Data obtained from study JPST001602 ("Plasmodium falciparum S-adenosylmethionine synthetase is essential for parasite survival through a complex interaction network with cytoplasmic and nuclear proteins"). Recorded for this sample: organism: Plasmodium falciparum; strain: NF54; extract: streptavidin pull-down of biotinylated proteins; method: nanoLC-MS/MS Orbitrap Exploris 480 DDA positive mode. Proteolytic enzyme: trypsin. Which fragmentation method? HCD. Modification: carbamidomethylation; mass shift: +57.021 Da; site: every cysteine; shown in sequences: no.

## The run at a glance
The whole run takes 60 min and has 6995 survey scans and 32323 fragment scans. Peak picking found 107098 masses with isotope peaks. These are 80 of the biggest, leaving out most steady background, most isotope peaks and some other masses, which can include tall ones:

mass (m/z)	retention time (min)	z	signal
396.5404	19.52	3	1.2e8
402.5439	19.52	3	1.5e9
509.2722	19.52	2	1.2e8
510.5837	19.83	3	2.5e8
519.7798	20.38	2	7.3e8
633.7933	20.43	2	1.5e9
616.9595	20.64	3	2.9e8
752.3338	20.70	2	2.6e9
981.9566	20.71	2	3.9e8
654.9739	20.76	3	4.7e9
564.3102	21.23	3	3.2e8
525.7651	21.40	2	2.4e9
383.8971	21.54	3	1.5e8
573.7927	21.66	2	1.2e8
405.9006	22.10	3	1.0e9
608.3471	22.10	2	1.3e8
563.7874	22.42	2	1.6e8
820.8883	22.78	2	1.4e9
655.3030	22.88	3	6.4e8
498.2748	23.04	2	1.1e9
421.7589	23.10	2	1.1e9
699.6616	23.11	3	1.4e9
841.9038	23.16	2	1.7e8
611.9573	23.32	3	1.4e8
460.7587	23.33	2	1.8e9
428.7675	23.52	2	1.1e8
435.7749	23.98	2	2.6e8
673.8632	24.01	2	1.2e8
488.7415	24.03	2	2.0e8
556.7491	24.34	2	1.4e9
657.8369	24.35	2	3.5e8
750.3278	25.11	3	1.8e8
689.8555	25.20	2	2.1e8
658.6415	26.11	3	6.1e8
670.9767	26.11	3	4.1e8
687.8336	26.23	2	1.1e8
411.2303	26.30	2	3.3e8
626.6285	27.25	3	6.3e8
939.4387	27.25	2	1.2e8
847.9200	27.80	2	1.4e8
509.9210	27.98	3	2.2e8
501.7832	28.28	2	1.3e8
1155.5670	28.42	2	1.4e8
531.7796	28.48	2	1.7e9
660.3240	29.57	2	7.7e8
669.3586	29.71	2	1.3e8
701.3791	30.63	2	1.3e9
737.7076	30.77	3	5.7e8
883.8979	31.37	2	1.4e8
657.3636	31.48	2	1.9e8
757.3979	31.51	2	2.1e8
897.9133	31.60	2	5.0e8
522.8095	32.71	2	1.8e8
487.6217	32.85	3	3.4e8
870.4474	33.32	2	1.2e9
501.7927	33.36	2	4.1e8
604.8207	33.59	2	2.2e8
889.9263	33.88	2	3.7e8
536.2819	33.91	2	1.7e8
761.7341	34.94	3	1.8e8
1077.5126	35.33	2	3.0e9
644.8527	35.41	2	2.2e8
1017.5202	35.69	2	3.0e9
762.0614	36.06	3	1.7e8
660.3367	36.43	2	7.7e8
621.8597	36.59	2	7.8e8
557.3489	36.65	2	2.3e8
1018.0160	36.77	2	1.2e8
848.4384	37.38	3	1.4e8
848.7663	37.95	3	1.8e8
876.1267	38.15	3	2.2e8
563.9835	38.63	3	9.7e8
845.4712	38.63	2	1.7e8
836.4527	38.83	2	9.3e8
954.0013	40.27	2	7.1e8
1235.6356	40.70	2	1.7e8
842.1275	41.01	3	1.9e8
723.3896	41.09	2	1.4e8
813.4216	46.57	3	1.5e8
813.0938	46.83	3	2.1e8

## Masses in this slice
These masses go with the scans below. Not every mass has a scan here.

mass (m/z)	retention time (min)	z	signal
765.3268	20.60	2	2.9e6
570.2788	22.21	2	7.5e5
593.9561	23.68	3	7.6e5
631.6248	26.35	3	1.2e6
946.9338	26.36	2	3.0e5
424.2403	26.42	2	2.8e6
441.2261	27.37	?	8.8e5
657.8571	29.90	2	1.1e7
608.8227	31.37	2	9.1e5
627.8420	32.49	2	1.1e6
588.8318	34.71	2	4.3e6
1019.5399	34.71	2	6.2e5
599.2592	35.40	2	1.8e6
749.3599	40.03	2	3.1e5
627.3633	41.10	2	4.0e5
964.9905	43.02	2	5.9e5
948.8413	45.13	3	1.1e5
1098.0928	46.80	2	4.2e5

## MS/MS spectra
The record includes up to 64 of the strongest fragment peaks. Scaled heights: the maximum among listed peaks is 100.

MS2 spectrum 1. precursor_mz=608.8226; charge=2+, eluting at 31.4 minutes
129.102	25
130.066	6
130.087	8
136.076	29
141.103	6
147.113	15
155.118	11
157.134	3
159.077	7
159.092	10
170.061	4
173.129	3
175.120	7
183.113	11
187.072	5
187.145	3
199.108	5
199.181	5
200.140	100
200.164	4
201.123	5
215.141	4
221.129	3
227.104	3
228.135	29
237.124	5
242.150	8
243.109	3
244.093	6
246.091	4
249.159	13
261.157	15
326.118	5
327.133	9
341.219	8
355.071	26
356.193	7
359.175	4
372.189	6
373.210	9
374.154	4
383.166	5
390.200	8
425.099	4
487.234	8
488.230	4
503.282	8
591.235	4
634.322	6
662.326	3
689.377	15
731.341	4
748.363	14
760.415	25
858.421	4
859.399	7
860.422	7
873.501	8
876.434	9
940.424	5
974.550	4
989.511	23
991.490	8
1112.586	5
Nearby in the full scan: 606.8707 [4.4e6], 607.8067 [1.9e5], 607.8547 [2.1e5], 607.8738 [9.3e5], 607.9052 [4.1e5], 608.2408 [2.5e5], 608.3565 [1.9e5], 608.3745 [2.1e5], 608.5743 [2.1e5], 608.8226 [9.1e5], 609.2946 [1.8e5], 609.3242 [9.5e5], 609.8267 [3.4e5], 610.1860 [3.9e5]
Ranking: {"NILQNMIENK": "99%"}
Fragment matches: 129.10 (y1-H2O), 130.09 (y1-NH3), 147.11 (y1), 200.14 (a2), 228.14 (b2), 242.15 (internal LQ), 243.11 (internal QN), 244.09 (internal EN), 246.09 (internal NM), 261.16 (y2), 341.22 (b3), 356.19 (internal LQN), 359.18 (internal NMI), 372.19 (y3-H2O), 390.20 (y3), 487.23 (internal LQNM), 503.28 (y4), 634.32 (y5), 731.34 (y6-NH3), 748.36 (y6), 858.42 (y7-H2O), 859.40 (y7-NH3), 876.43 (y7), 989.51 (y8)

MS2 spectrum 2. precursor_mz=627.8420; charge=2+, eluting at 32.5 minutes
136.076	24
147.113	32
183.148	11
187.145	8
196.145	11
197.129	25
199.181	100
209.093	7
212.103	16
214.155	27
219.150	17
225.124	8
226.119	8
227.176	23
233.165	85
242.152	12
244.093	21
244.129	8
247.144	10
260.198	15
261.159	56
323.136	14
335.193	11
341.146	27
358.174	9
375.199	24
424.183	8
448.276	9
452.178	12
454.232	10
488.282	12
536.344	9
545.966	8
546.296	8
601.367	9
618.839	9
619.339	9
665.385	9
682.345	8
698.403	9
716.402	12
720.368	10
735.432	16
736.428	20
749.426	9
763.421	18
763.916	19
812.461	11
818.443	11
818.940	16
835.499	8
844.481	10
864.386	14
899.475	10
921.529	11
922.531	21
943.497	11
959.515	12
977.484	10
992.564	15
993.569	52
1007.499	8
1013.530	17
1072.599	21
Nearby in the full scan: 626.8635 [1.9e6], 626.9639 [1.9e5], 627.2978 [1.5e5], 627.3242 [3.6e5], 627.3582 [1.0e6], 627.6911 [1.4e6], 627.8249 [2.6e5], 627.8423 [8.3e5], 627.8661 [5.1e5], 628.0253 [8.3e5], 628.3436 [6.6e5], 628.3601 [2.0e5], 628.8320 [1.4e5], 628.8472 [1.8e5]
Ranking: {"QINSFEYIIK": "99%"}
Fragment matches: 136.08 (immonium Y), 147.11 (y1), 214.16 (a2), 225.12 (b2-NH3), 242.15 (b2), 260.20 (y2), 536.34 (y4), 618.84 (precursor-H2O^2+), 619.34 (precursor-H2O^2+ iso1), 665.39 (y5), 812.46 (y6), 864.39 (b7-H2O), 899.48 (y7), 977.48 (b8-H2O), 1013.53 (y8)
Looks chimeric with: FLASVSTVLTSK/2 at m/z 626.86, with 261.16 (b2), 335.19 (y3), 448.28 (y4), 921.53 (y9), 992.56 (y10)

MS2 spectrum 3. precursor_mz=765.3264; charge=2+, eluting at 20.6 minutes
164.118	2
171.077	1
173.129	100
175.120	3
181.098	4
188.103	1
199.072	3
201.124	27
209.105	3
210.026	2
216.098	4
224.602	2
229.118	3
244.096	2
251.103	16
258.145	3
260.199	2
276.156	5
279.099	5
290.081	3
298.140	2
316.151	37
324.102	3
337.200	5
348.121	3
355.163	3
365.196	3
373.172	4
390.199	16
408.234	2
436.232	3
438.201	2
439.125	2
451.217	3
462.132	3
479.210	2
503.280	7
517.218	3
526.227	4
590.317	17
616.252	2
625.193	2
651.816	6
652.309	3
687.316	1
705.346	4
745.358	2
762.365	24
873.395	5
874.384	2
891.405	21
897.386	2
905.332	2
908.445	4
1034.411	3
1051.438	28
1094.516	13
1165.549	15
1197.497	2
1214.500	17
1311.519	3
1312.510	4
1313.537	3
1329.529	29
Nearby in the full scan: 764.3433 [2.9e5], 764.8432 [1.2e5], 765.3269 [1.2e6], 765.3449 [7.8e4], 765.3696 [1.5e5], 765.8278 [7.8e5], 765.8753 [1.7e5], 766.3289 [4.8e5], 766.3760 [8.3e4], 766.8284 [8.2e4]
Ranking: {"SIDYCEGDSLNEK": "99%"}
Fragment matches: 173.13 (a2), 201.12 (b2), 229.12 (internal ID), 251.10 (internal DY-CO), 258.15 (y2-H2O), 276.16 (y2), 279.10 (internal DY), 290.08 (internal CE), 298.14 (b3-H2O), 316.15 (b3), 324.10 (internal YC), 373.17 (y3-NH3), 390.20 (y3), 451.22 (a4), 462.13 (internal CEGD), 479.21 (b4), 503.28 (y4), 517.22 (y9-H2O^2+), 526.23 (y9^2+), 590.32 (y5), 705.35 (y6), 762.37 (y7), 873.40 (y8-H2O), 874.38 (y8-NH3), 891.41 (y8), 1034.41 (y9-NH3), 1051.44 (y9), 1214.50 (y10), 1311.52 (y11-H2O), 1312.51 (y11-NH3), 1329.53 (y11)

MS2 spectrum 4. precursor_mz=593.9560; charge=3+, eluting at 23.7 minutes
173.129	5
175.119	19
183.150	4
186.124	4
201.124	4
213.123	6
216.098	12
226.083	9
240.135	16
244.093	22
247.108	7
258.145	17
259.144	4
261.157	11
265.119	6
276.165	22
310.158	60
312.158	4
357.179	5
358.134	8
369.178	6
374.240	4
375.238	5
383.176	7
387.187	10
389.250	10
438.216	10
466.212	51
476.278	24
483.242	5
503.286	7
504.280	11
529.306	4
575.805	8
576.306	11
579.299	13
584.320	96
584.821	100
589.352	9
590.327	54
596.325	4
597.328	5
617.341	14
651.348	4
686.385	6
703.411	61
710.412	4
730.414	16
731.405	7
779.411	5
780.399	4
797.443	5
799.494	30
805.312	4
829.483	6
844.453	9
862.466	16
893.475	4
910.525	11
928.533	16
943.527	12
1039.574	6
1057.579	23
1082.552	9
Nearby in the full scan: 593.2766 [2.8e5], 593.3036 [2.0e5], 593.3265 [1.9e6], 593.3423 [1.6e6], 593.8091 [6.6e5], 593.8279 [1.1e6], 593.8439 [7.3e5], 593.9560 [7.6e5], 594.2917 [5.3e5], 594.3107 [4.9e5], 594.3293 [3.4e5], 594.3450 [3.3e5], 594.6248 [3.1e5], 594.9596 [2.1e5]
Ranking: {"KNNCQCLGTSLESIR": "90%"}
Fragment matches: 175.12 (y1), 375.24 (y3), 504.28 (y4), 686.39 (y6-H2O), 805.31 (b6), 844.45 (y8-H2O), 862.47 (y8)
Looks chimeric with: KEEPILSIEK/2 at m/z 593.34, with 258.15 (b2), 387.19 (b3), 597.33 (b5), 710.41 (b6), 797.44 (b7), 799.49 (y7), 910.53 (b8), 928.53 (y8), 1039.57 (b9), 1057.58 (y9)

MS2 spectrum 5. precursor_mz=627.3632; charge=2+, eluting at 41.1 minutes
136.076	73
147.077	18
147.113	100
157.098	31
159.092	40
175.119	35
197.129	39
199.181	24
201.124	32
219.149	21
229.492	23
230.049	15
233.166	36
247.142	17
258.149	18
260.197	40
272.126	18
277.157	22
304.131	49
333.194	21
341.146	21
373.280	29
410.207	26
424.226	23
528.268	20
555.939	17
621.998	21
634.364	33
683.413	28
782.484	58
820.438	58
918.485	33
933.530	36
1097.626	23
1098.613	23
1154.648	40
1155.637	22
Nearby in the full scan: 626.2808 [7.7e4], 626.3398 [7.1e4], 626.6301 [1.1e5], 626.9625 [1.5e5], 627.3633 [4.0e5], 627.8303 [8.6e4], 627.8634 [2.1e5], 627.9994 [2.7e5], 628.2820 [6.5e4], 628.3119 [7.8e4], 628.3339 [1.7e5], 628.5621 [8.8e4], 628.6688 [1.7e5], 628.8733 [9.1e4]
Ranking: {"VGDSIVFYLIK": "99%"}
Fragment matches: 136.08 (immonium Y), 147.11 (y1), 157.10 (b2), 260.20 (y2), 272.13 (b3), 341.15 (b4-H2O), 373.28 (y3), 410.21 (internal VFY), 424.23 (internal FYL), 683.41 (y5), 782.48 (y6), 1097.63 (y9), 1154.65 (y10)

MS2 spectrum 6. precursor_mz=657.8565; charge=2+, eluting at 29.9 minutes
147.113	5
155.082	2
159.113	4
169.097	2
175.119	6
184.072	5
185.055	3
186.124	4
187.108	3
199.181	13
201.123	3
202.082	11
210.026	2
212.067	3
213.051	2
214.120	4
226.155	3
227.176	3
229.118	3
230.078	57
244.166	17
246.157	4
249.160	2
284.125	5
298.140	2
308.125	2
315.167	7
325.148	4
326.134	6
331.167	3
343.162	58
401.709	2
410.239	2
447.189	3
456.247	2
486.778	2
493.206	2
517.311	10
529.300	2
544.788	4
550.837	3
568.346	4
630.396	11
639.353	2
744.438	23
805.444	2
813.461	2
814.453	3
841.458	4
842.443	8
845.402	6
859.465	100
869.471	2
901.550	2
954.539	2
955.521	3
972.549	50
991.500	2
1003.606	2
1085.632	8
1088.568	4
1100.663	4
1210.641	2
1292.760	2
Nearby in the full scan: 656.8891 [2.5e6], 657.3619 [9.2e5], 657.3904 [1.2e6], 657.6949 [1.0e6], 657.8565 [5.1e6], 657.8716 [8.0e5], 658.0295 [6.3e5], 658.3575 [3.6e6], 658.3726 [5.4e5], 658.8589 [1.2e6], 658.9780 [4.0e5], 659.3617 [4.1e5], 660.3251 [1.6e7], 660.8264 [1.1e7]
Ranking: {"NDLLLSQLNER": "35%"}
Fragment matches: 175.12 (y1), 199.18 (internal LL-CO), 201.12 (internal LS), 202.08 (a2), 212.07 (b2-H2O), 213.05 (b2-NH3), 227.18 (internal LL), 229.12 (internal DL), 230.08 (b2), 315.17 (a3), 325.15 (b3-H2O), 326.13 (b3-NH3), 343.16 (b3), 456.25 (b4), 486.78 (y8^2+), 841.46 (y7-H2O), 842.44 (y7-NH3), 859.47 (y7), 954.54 (y8-H2O), 955.52 (y8-NH3), 972.55 (y8), 1085.63 (y9)

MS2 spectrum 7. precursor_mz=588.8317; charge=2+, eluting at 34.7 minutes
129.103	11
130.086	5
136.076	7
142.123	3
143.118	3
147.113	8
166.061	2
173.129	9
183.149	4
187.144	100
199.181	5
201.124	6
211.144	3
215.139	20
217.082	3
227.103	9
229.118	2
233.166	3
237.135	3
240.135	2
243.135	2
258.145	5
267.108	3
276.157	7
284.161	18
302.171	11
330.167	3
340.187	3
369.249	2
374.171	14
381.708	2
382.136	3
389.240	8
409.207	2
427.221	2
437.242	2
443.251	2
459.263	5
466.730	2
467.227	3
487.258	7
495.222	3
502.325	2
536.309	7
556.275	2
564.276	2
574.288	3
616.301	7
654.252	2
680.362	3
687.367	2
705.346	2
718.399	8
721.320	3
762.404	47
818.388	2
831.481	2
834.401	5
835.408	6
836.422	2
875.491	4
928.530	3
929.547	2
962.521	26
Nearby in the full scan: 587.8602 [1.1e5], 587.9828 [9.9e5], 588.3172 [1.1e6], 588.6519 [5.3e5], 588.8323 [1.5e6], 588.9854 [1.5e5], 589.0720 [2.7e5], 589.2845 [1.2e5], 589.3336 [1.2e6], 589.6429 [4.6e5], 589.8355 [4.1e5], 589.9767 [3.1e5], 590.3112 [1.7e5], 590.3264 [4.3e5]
Ranking: {"TISIPEFIEK": "99%"}
Fragment matches: 129.10 (y1-H2O), 130.09 (y1-NH3), 147.11 (y1), 173.13 (internal IS-CO), 183.15 (internal IP-CO), 187.14 (a2), 201.12 (internal IS), 211.14 (internal IP), 215.14 (b2), 227.10 (internal PE), 243.14 (internal IE), 258.15 (y2-H2O), 276.16 (y2), 284.16 (b3-H2O), 302.17 (b3), 340.19 (internal IPE), 374.17 (internal PEF), 381.71 (y6^2+), 389.24 (y3), 427.22 (internal SIPE), 487.26 (internal IPEF), 536.31 (y4), 616.30 (internal PEFIE), 762.40 (y6), 875.49 (y7), 962.52 (y8)
Looks chimeric with: IDEHPLEPLSEIIEK/3 at m/z 587.98, with 229.12 (b2), 495.22 (b4), 502.33 (y4), 718.40 (y6), 831.48 (y7), 834.40 (b7)

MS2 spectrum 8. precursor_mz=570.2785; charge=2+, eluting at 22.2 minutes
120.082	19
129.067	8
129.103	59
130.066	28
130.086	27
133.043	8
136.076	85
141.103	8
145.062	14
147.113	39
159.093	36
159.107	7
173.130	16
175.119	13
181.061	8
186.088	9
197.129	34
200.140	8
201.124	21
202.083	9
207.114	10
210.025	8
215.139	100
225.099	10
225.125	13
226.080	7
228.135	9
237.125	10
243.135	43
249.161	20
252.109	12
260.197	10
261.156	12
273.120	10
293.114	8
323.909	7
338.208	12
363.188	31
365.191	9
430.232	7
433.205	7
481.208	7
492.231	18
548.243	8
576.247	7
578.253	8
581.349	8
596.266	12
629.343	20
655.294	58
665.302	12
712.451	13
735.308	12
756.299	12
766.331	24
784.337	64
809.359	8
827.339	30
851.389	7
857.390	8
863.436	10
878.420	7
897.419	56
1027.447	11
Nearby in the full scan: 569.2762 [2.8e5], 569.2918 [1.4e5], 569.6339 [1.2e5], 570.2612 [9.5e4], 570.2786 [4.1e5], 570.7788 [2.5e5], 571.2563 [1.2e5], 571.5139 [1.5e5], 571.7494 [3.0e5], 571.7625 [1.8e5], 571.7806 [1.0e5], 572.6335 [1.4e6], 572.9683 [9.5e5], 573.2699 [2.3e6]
Ranking: {"ELLEYESEK": "99%"}
Fragment matches: 129.10 (y1-H2O), 130.09 (y1-NH3), 136.08 (immonium Y), 147.11 (y1), 215.14 (a2), 225.13 (b2-H2O), 243.14 (b2), 293.11 (internal EY), 338.21 (b3-H2O), 363.19 (y3), 492.23 (y4), 655.29 (y5), 766.33 (y6-H2O), 784.34 (y6), 897.42 (y7)

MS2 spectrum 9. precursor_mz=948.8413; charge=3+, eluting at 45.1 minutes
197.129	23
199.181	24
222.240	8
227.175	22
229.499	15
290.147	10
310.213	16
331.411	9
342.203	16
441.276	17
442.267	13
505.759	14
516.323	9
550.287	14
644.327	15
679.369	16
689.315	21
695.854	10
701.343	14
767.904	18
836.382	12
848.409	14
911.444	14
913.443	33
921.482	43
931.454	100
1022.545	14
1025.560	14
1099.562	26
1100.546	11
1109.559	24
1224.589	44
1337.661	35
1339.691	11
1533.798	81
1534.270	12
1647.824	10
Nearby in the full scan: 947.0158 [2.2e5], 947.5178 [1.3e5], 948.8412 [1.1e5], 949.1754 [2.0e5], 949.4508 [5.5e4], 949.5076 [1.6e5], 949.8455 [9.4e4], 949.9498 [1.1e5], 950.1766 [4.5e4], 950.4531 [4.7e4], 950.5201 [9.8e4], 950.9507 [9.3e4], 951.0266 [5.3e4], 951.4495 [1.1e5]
Ranking: no peptide assigned

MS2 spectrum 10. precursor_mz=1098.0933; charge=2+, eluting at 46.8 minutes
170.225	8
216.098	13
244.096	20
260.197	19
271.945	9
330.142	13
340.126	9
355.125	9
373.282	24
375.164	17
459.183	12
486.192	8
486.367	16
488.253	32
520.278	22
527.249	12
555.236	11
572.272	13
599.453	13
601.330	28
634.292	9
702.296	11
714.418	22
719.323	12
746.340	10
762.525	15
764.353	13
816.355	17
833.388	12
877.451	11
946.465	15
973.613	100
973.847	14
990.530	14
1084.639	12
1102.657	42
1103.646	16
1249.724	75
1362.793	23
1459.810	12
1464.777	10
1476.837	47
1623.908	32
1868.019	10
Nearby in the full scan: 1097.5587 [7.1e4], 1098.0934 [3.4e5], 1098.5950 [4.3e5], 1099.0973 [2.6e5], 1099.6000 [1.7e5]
Ranking: {"ISQNEFNLFEPNYLILLK": "99%"}
Fragment matches: 216.10 (internal SQ), 260.20 (y2), 330.14 (internal SQN), 373.28 (y3), 459.18 (internal SQNE), 486.37 (y4), 488.25 (internal PNYL), 555.24 (b5-NH3), 572.27 (b5), 599.45 (y5), 714.42 (internal PNYLIL), 719.32 (b6), 762.53 (y6), 816.36 (b7-NH3), 833.39 (b7), 946.47 (b8), 973.61 (y8), 1084.64 (y9-H2O), 1102.66 (y9), 1249.72 (y10), 1362.79 (y11), 1459.81 (y12-NH3), 1476.84 (y12), 1623.91 (y13)

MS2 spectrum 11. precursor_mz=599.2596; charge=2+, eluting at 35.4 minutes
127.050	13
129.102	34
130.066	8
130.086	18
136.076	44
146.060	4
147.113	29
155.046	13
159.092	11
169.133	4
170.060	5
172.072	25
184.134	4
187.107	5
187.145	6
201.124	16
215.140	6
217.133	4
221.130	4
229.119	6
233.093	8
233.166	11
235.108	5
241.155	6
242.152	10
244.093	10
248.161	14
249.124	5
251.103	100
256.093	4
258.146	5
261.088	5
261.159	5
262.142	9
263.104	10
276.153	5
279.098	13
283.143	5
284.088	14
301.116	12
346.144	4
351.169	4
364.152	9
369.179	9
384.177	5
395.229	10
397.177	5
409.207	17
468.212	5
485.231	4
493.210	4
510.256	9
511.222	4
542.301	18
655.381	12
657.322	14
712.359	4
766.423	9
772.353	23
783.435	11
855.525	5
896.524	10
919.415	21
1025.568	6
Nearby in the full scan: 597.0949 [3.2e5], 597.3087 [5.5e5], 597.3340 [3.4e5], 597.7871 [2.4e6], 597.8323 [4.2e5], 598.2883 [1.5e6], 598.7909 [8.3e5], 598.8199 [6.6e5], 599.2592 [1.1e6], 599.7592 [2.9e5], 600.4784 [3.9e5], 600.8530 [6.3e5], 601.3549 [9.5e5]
Ranking: {"DYFDFTFDK": "99%"}
Fragment matches: 129.10 (y1-H2O), 130.09 (y1-NH3), 136.08 (immonium Y), 147.11 (y1), 221.13 (internal FT-CO), 235.11 (internal FD-CO), 249.12 (internal FT), 251.10 (a2), 261.09 (b2-H2O), 262.14 (y2), 263.10 (internal FD), 279.10 (b2), 364.15 (internal DFT), 409.21 (y3), 510.26 (y4), 511.22 (internal FDFT), 657.32 (y5), 772.35 (y6), 919.42 (y7)
Looks chimeric with: GNELQIFFTK/2 at m/z 598.82, with 172.07 (b2), 248.16 (y2), 301.12 (b3), 395.23 (y3), 542.30 (y4), 655.38 (y5), 783.44 (y6), 896.52 (y7), 1025.57 (y8)

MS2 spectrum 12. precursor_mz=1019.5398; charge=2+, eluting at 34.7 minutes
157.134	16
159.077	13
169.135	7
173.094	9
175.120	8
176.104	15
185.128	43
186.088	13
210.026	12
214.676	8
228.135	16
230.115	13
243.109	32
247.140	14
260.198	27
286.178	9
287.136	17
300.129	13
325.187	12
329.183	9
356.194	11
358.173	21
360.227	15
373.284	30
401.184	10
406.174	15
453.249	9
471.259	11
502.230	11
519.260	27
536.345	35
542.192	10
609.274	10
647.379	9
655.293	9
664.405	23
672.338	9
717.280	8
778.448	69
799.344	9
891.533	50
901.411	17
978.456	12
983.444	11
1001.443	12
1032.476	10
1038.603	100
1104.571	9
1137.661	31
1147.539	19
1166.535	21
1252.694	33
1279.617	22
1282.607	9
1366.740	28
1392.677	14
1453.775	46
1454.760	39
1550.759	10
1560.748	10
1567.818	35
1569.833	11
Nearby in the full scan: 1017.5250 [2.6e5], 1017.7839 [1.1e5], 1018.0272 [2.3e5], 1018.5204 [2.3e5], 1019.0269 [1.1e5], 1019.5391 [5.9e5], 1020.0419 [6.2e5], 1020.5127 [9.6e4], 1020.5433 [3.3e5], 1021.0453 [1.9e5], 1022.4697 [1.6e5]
Ranking: {"IATGQNSNDVFINQYLIK": "99%"}
Fragment matches: 157.13 (a2), 159.08 (internal TG), 173.09 (internal AT), 185.13 (b2), 186.09 (internal GQ), 228.14 (internal IN), 230.12 (internal ATG), 243.11 (internal QN), 260.20 (y2), 286.18 (b3), 287.14 (internal TGQ), 300.13 (internal GQN), 325.19 (b4-H2O), 356.19 (internal INQ), 358.17 (internal ATGQ), 360.23 (internal VFI), 373.28 (y3), 406.17 (internal NQY), 453.25 (b5-H2O), 471.26 (b5), 519.26 (internal INQY), 536.35 (y4), 647.38 (y5-NH3), 664.41 (y5), 672.34 (b7), 778.45 (y6), 891.53 (y7), 901.41 (b9), 983.44 (b10-NH3), 1038.60 (y8), 1137.66 (y9), 1147.54 (b11), 1252.69 (y10), 1366.74 (y11), 1453.78 (y12), 1567.82 (y13)

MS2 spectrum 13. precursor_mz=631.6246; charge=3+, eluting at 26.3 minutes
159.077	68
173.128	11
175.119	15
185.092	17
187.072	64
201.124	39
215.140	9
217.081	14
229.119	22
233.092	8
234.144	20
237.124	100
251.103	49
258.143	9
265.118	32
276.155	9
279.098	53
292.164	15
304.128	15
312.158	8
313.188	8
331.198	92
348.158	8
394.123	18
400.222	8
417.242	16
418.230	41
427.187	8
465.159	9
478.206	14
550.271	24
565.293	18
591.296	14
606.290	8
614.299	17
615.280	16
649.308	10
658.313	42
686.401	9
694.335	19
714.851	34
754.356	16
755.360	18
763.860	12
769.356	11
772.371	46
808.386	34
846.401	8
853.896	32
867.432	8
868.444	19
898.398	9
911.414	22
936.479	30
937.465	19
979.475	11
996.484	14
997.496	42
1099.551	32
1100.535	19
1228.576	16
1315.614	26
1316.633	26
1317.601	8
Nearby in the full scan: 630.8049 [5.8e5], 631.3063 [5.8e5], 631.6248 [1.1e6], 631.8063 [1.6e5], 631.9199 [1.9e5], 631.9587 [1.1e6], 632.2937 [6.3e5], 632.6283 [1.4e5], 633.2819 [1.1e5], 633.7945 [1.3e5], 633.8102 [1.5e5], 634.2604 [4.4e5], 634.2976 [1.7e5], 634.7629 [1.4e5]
Ranking: {"ADYDLSEYKNEFSPSK": "99%"}
Fragment matches: 159.08 (a2), 173.13 (internal LS-CO), 185.09 (internal SP), 187.07 (b2), 201.12 (internal LS), 217.08 (internal SE), 229.12 (internal DL), 234.14 (y2), 251.10 (internal DY-CO), 279.10 (internal DY), 292.16 (internal YK), 313.19 (y3-H2O), 331.20 (y3), 394.12 (internal DYD), 400.22 (y4-H2O), 418.23 (y4), 465.16 (b4), 550.27 (y9^2+), 565.29 (y5), 606.29 (y10-NH3^2+), 649.31 (y11-H2O^2+), 658.31 (y11^2+), 694.34 (y6), 714.85 (y12^2+), 763.86 (y13-NH3^2+), 772.37 (y13^2+), 808.39 (y7), 853.90 (y14^2+), 911.41 (y15^2+), 936.48 (y8), 1099.55 (y9), 1228.58 (y10), 1315.61 (y11)

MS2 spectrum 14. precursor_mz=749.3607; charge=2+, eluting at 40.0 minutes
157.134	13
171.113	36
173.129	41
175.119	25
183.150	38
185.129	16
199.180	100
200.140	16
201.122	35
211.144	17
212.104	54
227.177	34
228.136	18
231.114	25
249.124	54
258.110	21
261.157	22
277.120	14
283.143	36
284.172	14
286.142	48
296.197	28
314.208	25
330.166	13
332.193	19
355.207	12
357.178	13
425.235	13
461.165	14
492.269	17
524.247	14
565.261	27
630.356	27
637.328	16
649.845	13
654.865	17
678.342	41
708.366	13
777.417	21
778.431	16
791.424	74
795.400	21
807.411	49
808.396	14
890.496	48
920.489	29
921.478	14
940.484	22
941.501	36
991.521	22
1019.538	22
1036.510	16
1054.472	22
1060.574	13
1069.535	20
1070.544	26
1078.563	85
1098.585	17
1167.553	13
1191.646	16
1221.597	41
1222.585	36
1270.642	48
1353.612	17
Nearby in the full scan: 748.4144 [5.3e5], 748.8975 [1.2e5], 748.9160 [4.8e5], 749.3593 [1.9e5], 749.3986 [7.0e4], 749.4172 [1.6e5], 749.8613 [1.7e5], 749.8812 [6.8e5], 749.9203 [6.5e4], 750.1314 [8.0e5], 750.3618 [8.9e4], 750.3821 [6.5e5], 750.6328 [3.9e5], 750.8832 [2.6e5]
Ranking: {"EFSDEVLLQMMR": "99%"}
Fragment matches: 175.12 (y1), 249.12 (a2), 277.12 (b2), 461.17 (b4-H2O), 565.26 (y4), 678.34 (y5), 791.42 (y6), 890.50 (y7), 1019.54 (y8), 1221.60 (y10)
Looks chimeric with: VADALTNAVAHVDDMPNALSALSDLHAHK/4 at m/z 749.88, with 171.11 (b2), 284.17 (y2), 286.14 (b3), 355.21 (y3), 357.18 (b4), 492.27 (y4), 807.41 (y7), 920.49 (y8), 1078.56 (y10), 1191.65 (y11)

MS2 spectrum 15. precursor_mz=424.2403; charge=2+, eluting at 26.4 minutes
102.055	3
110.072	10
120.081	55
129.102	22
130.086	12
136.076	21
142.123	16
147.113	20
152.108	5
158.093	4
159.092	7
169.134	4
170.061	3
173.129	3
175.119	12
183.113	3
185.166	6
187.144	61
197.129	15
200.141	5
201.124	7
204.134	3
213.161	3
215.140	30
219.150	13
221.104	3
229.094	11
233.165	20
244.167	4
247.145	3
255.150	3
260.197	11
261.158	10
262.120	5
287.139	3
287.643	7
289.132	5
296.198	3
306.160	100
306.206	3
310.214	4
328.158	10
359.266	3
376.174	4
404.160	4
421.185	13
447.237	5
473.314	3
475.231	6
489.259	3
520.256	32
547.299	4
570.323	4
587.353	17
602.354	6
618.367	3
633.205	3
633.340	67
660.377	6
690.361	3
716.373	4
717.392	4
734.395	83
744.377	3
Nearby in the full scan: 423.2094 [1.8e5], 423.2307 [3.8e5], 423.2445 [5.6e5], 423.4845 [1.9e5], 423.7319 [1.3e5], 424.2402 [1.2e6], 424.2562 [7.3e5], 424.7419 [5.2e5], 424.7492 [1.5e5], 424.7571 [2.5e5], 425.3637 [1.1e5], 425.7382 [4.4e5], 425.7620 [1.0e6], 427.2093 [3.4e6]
Ranking: {"ITIVDMR": "99%"}
Fragment matches: 158.09 (y1-NH3), 175.12 (y1), 185.17 (internal IV-CO), 187.14 (a2), 197.13 (b2-H2O), 213.16 (internal IV), 215.14 (b2), 289.13 (y2-NH3), 306.16 (y2), 310.21 (b3-H2O), 404.16 (y3-NH3), 421.19 (y3), 520.26 (y4), 633.34 (y5), 716.37 (y6-H2O), 734.40 (y6)

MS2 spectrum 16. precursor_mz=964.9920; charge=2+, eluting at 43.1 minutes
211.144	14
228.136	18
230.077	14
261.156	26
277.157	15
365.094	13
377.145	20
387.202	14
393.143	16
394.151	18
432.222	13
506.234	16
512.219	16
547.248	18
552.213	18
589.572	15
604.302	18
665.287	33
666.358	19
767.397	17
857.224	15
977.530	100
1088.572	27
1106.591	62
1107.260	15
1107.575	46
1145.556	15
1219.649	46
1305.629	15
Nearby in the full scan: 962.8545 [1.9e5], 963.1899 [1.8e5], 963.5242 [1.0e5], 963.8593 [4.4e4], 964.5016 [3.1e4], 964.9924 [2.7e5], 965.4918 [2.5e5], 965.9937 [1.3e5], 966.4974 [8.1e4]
Ranking: {"LGFNDYIEPLTEYLNK": "99%"}
Fragment matches: 211.14 (internal PL), 228.14 (internal LN), 230.08 (internal ND), 261.16 (y2), 277.16 (internal YI), 377.15 (internal FND), 393.14 (internal NDY), 432.22 (b4), 547.25 (b5), 604.30 (internal PLTEY), 666.36 (y5), 767.40 (y6), 977.53 (y8), 1088.57 (y9-H2O), 1106.59 (y9), 1145.56 (b10-NH3), 1219.65 (y10)

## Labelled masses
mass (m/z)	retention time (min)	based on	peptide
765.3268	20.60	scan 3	SIDYCEGDSLNEK
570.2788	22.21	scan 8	ELLEYESEK
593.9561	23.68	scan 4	KNNCQCLGTSLESIR
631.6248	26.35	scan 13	ADYDLSEYKNEFSPSK
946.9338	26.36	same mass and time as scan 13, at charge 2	ADYDLSEYKNEFSPSK
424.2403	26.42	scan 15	ITIVDMR
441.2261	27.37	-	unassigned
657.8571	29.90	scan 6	NDLLLSQLNER (only a guess)
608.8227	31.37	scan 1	NILQNMIENK
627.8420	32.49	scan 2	QINSFEYIIK
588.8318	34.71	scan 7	TISIPEFIEK
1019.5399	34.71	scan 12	IATGQNSNDVFINQYLIK
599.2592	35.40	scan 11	DYFDFTFDK
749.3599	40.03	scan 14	EFSDEVLLQMMR
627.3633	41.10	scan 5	VGDSIVFYLIK
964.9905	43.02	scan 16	LGFNDYIEPLTEYLNK
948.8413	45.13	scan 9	unassigned
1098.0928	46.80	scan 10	ISQNEFNLFEPNYLILLK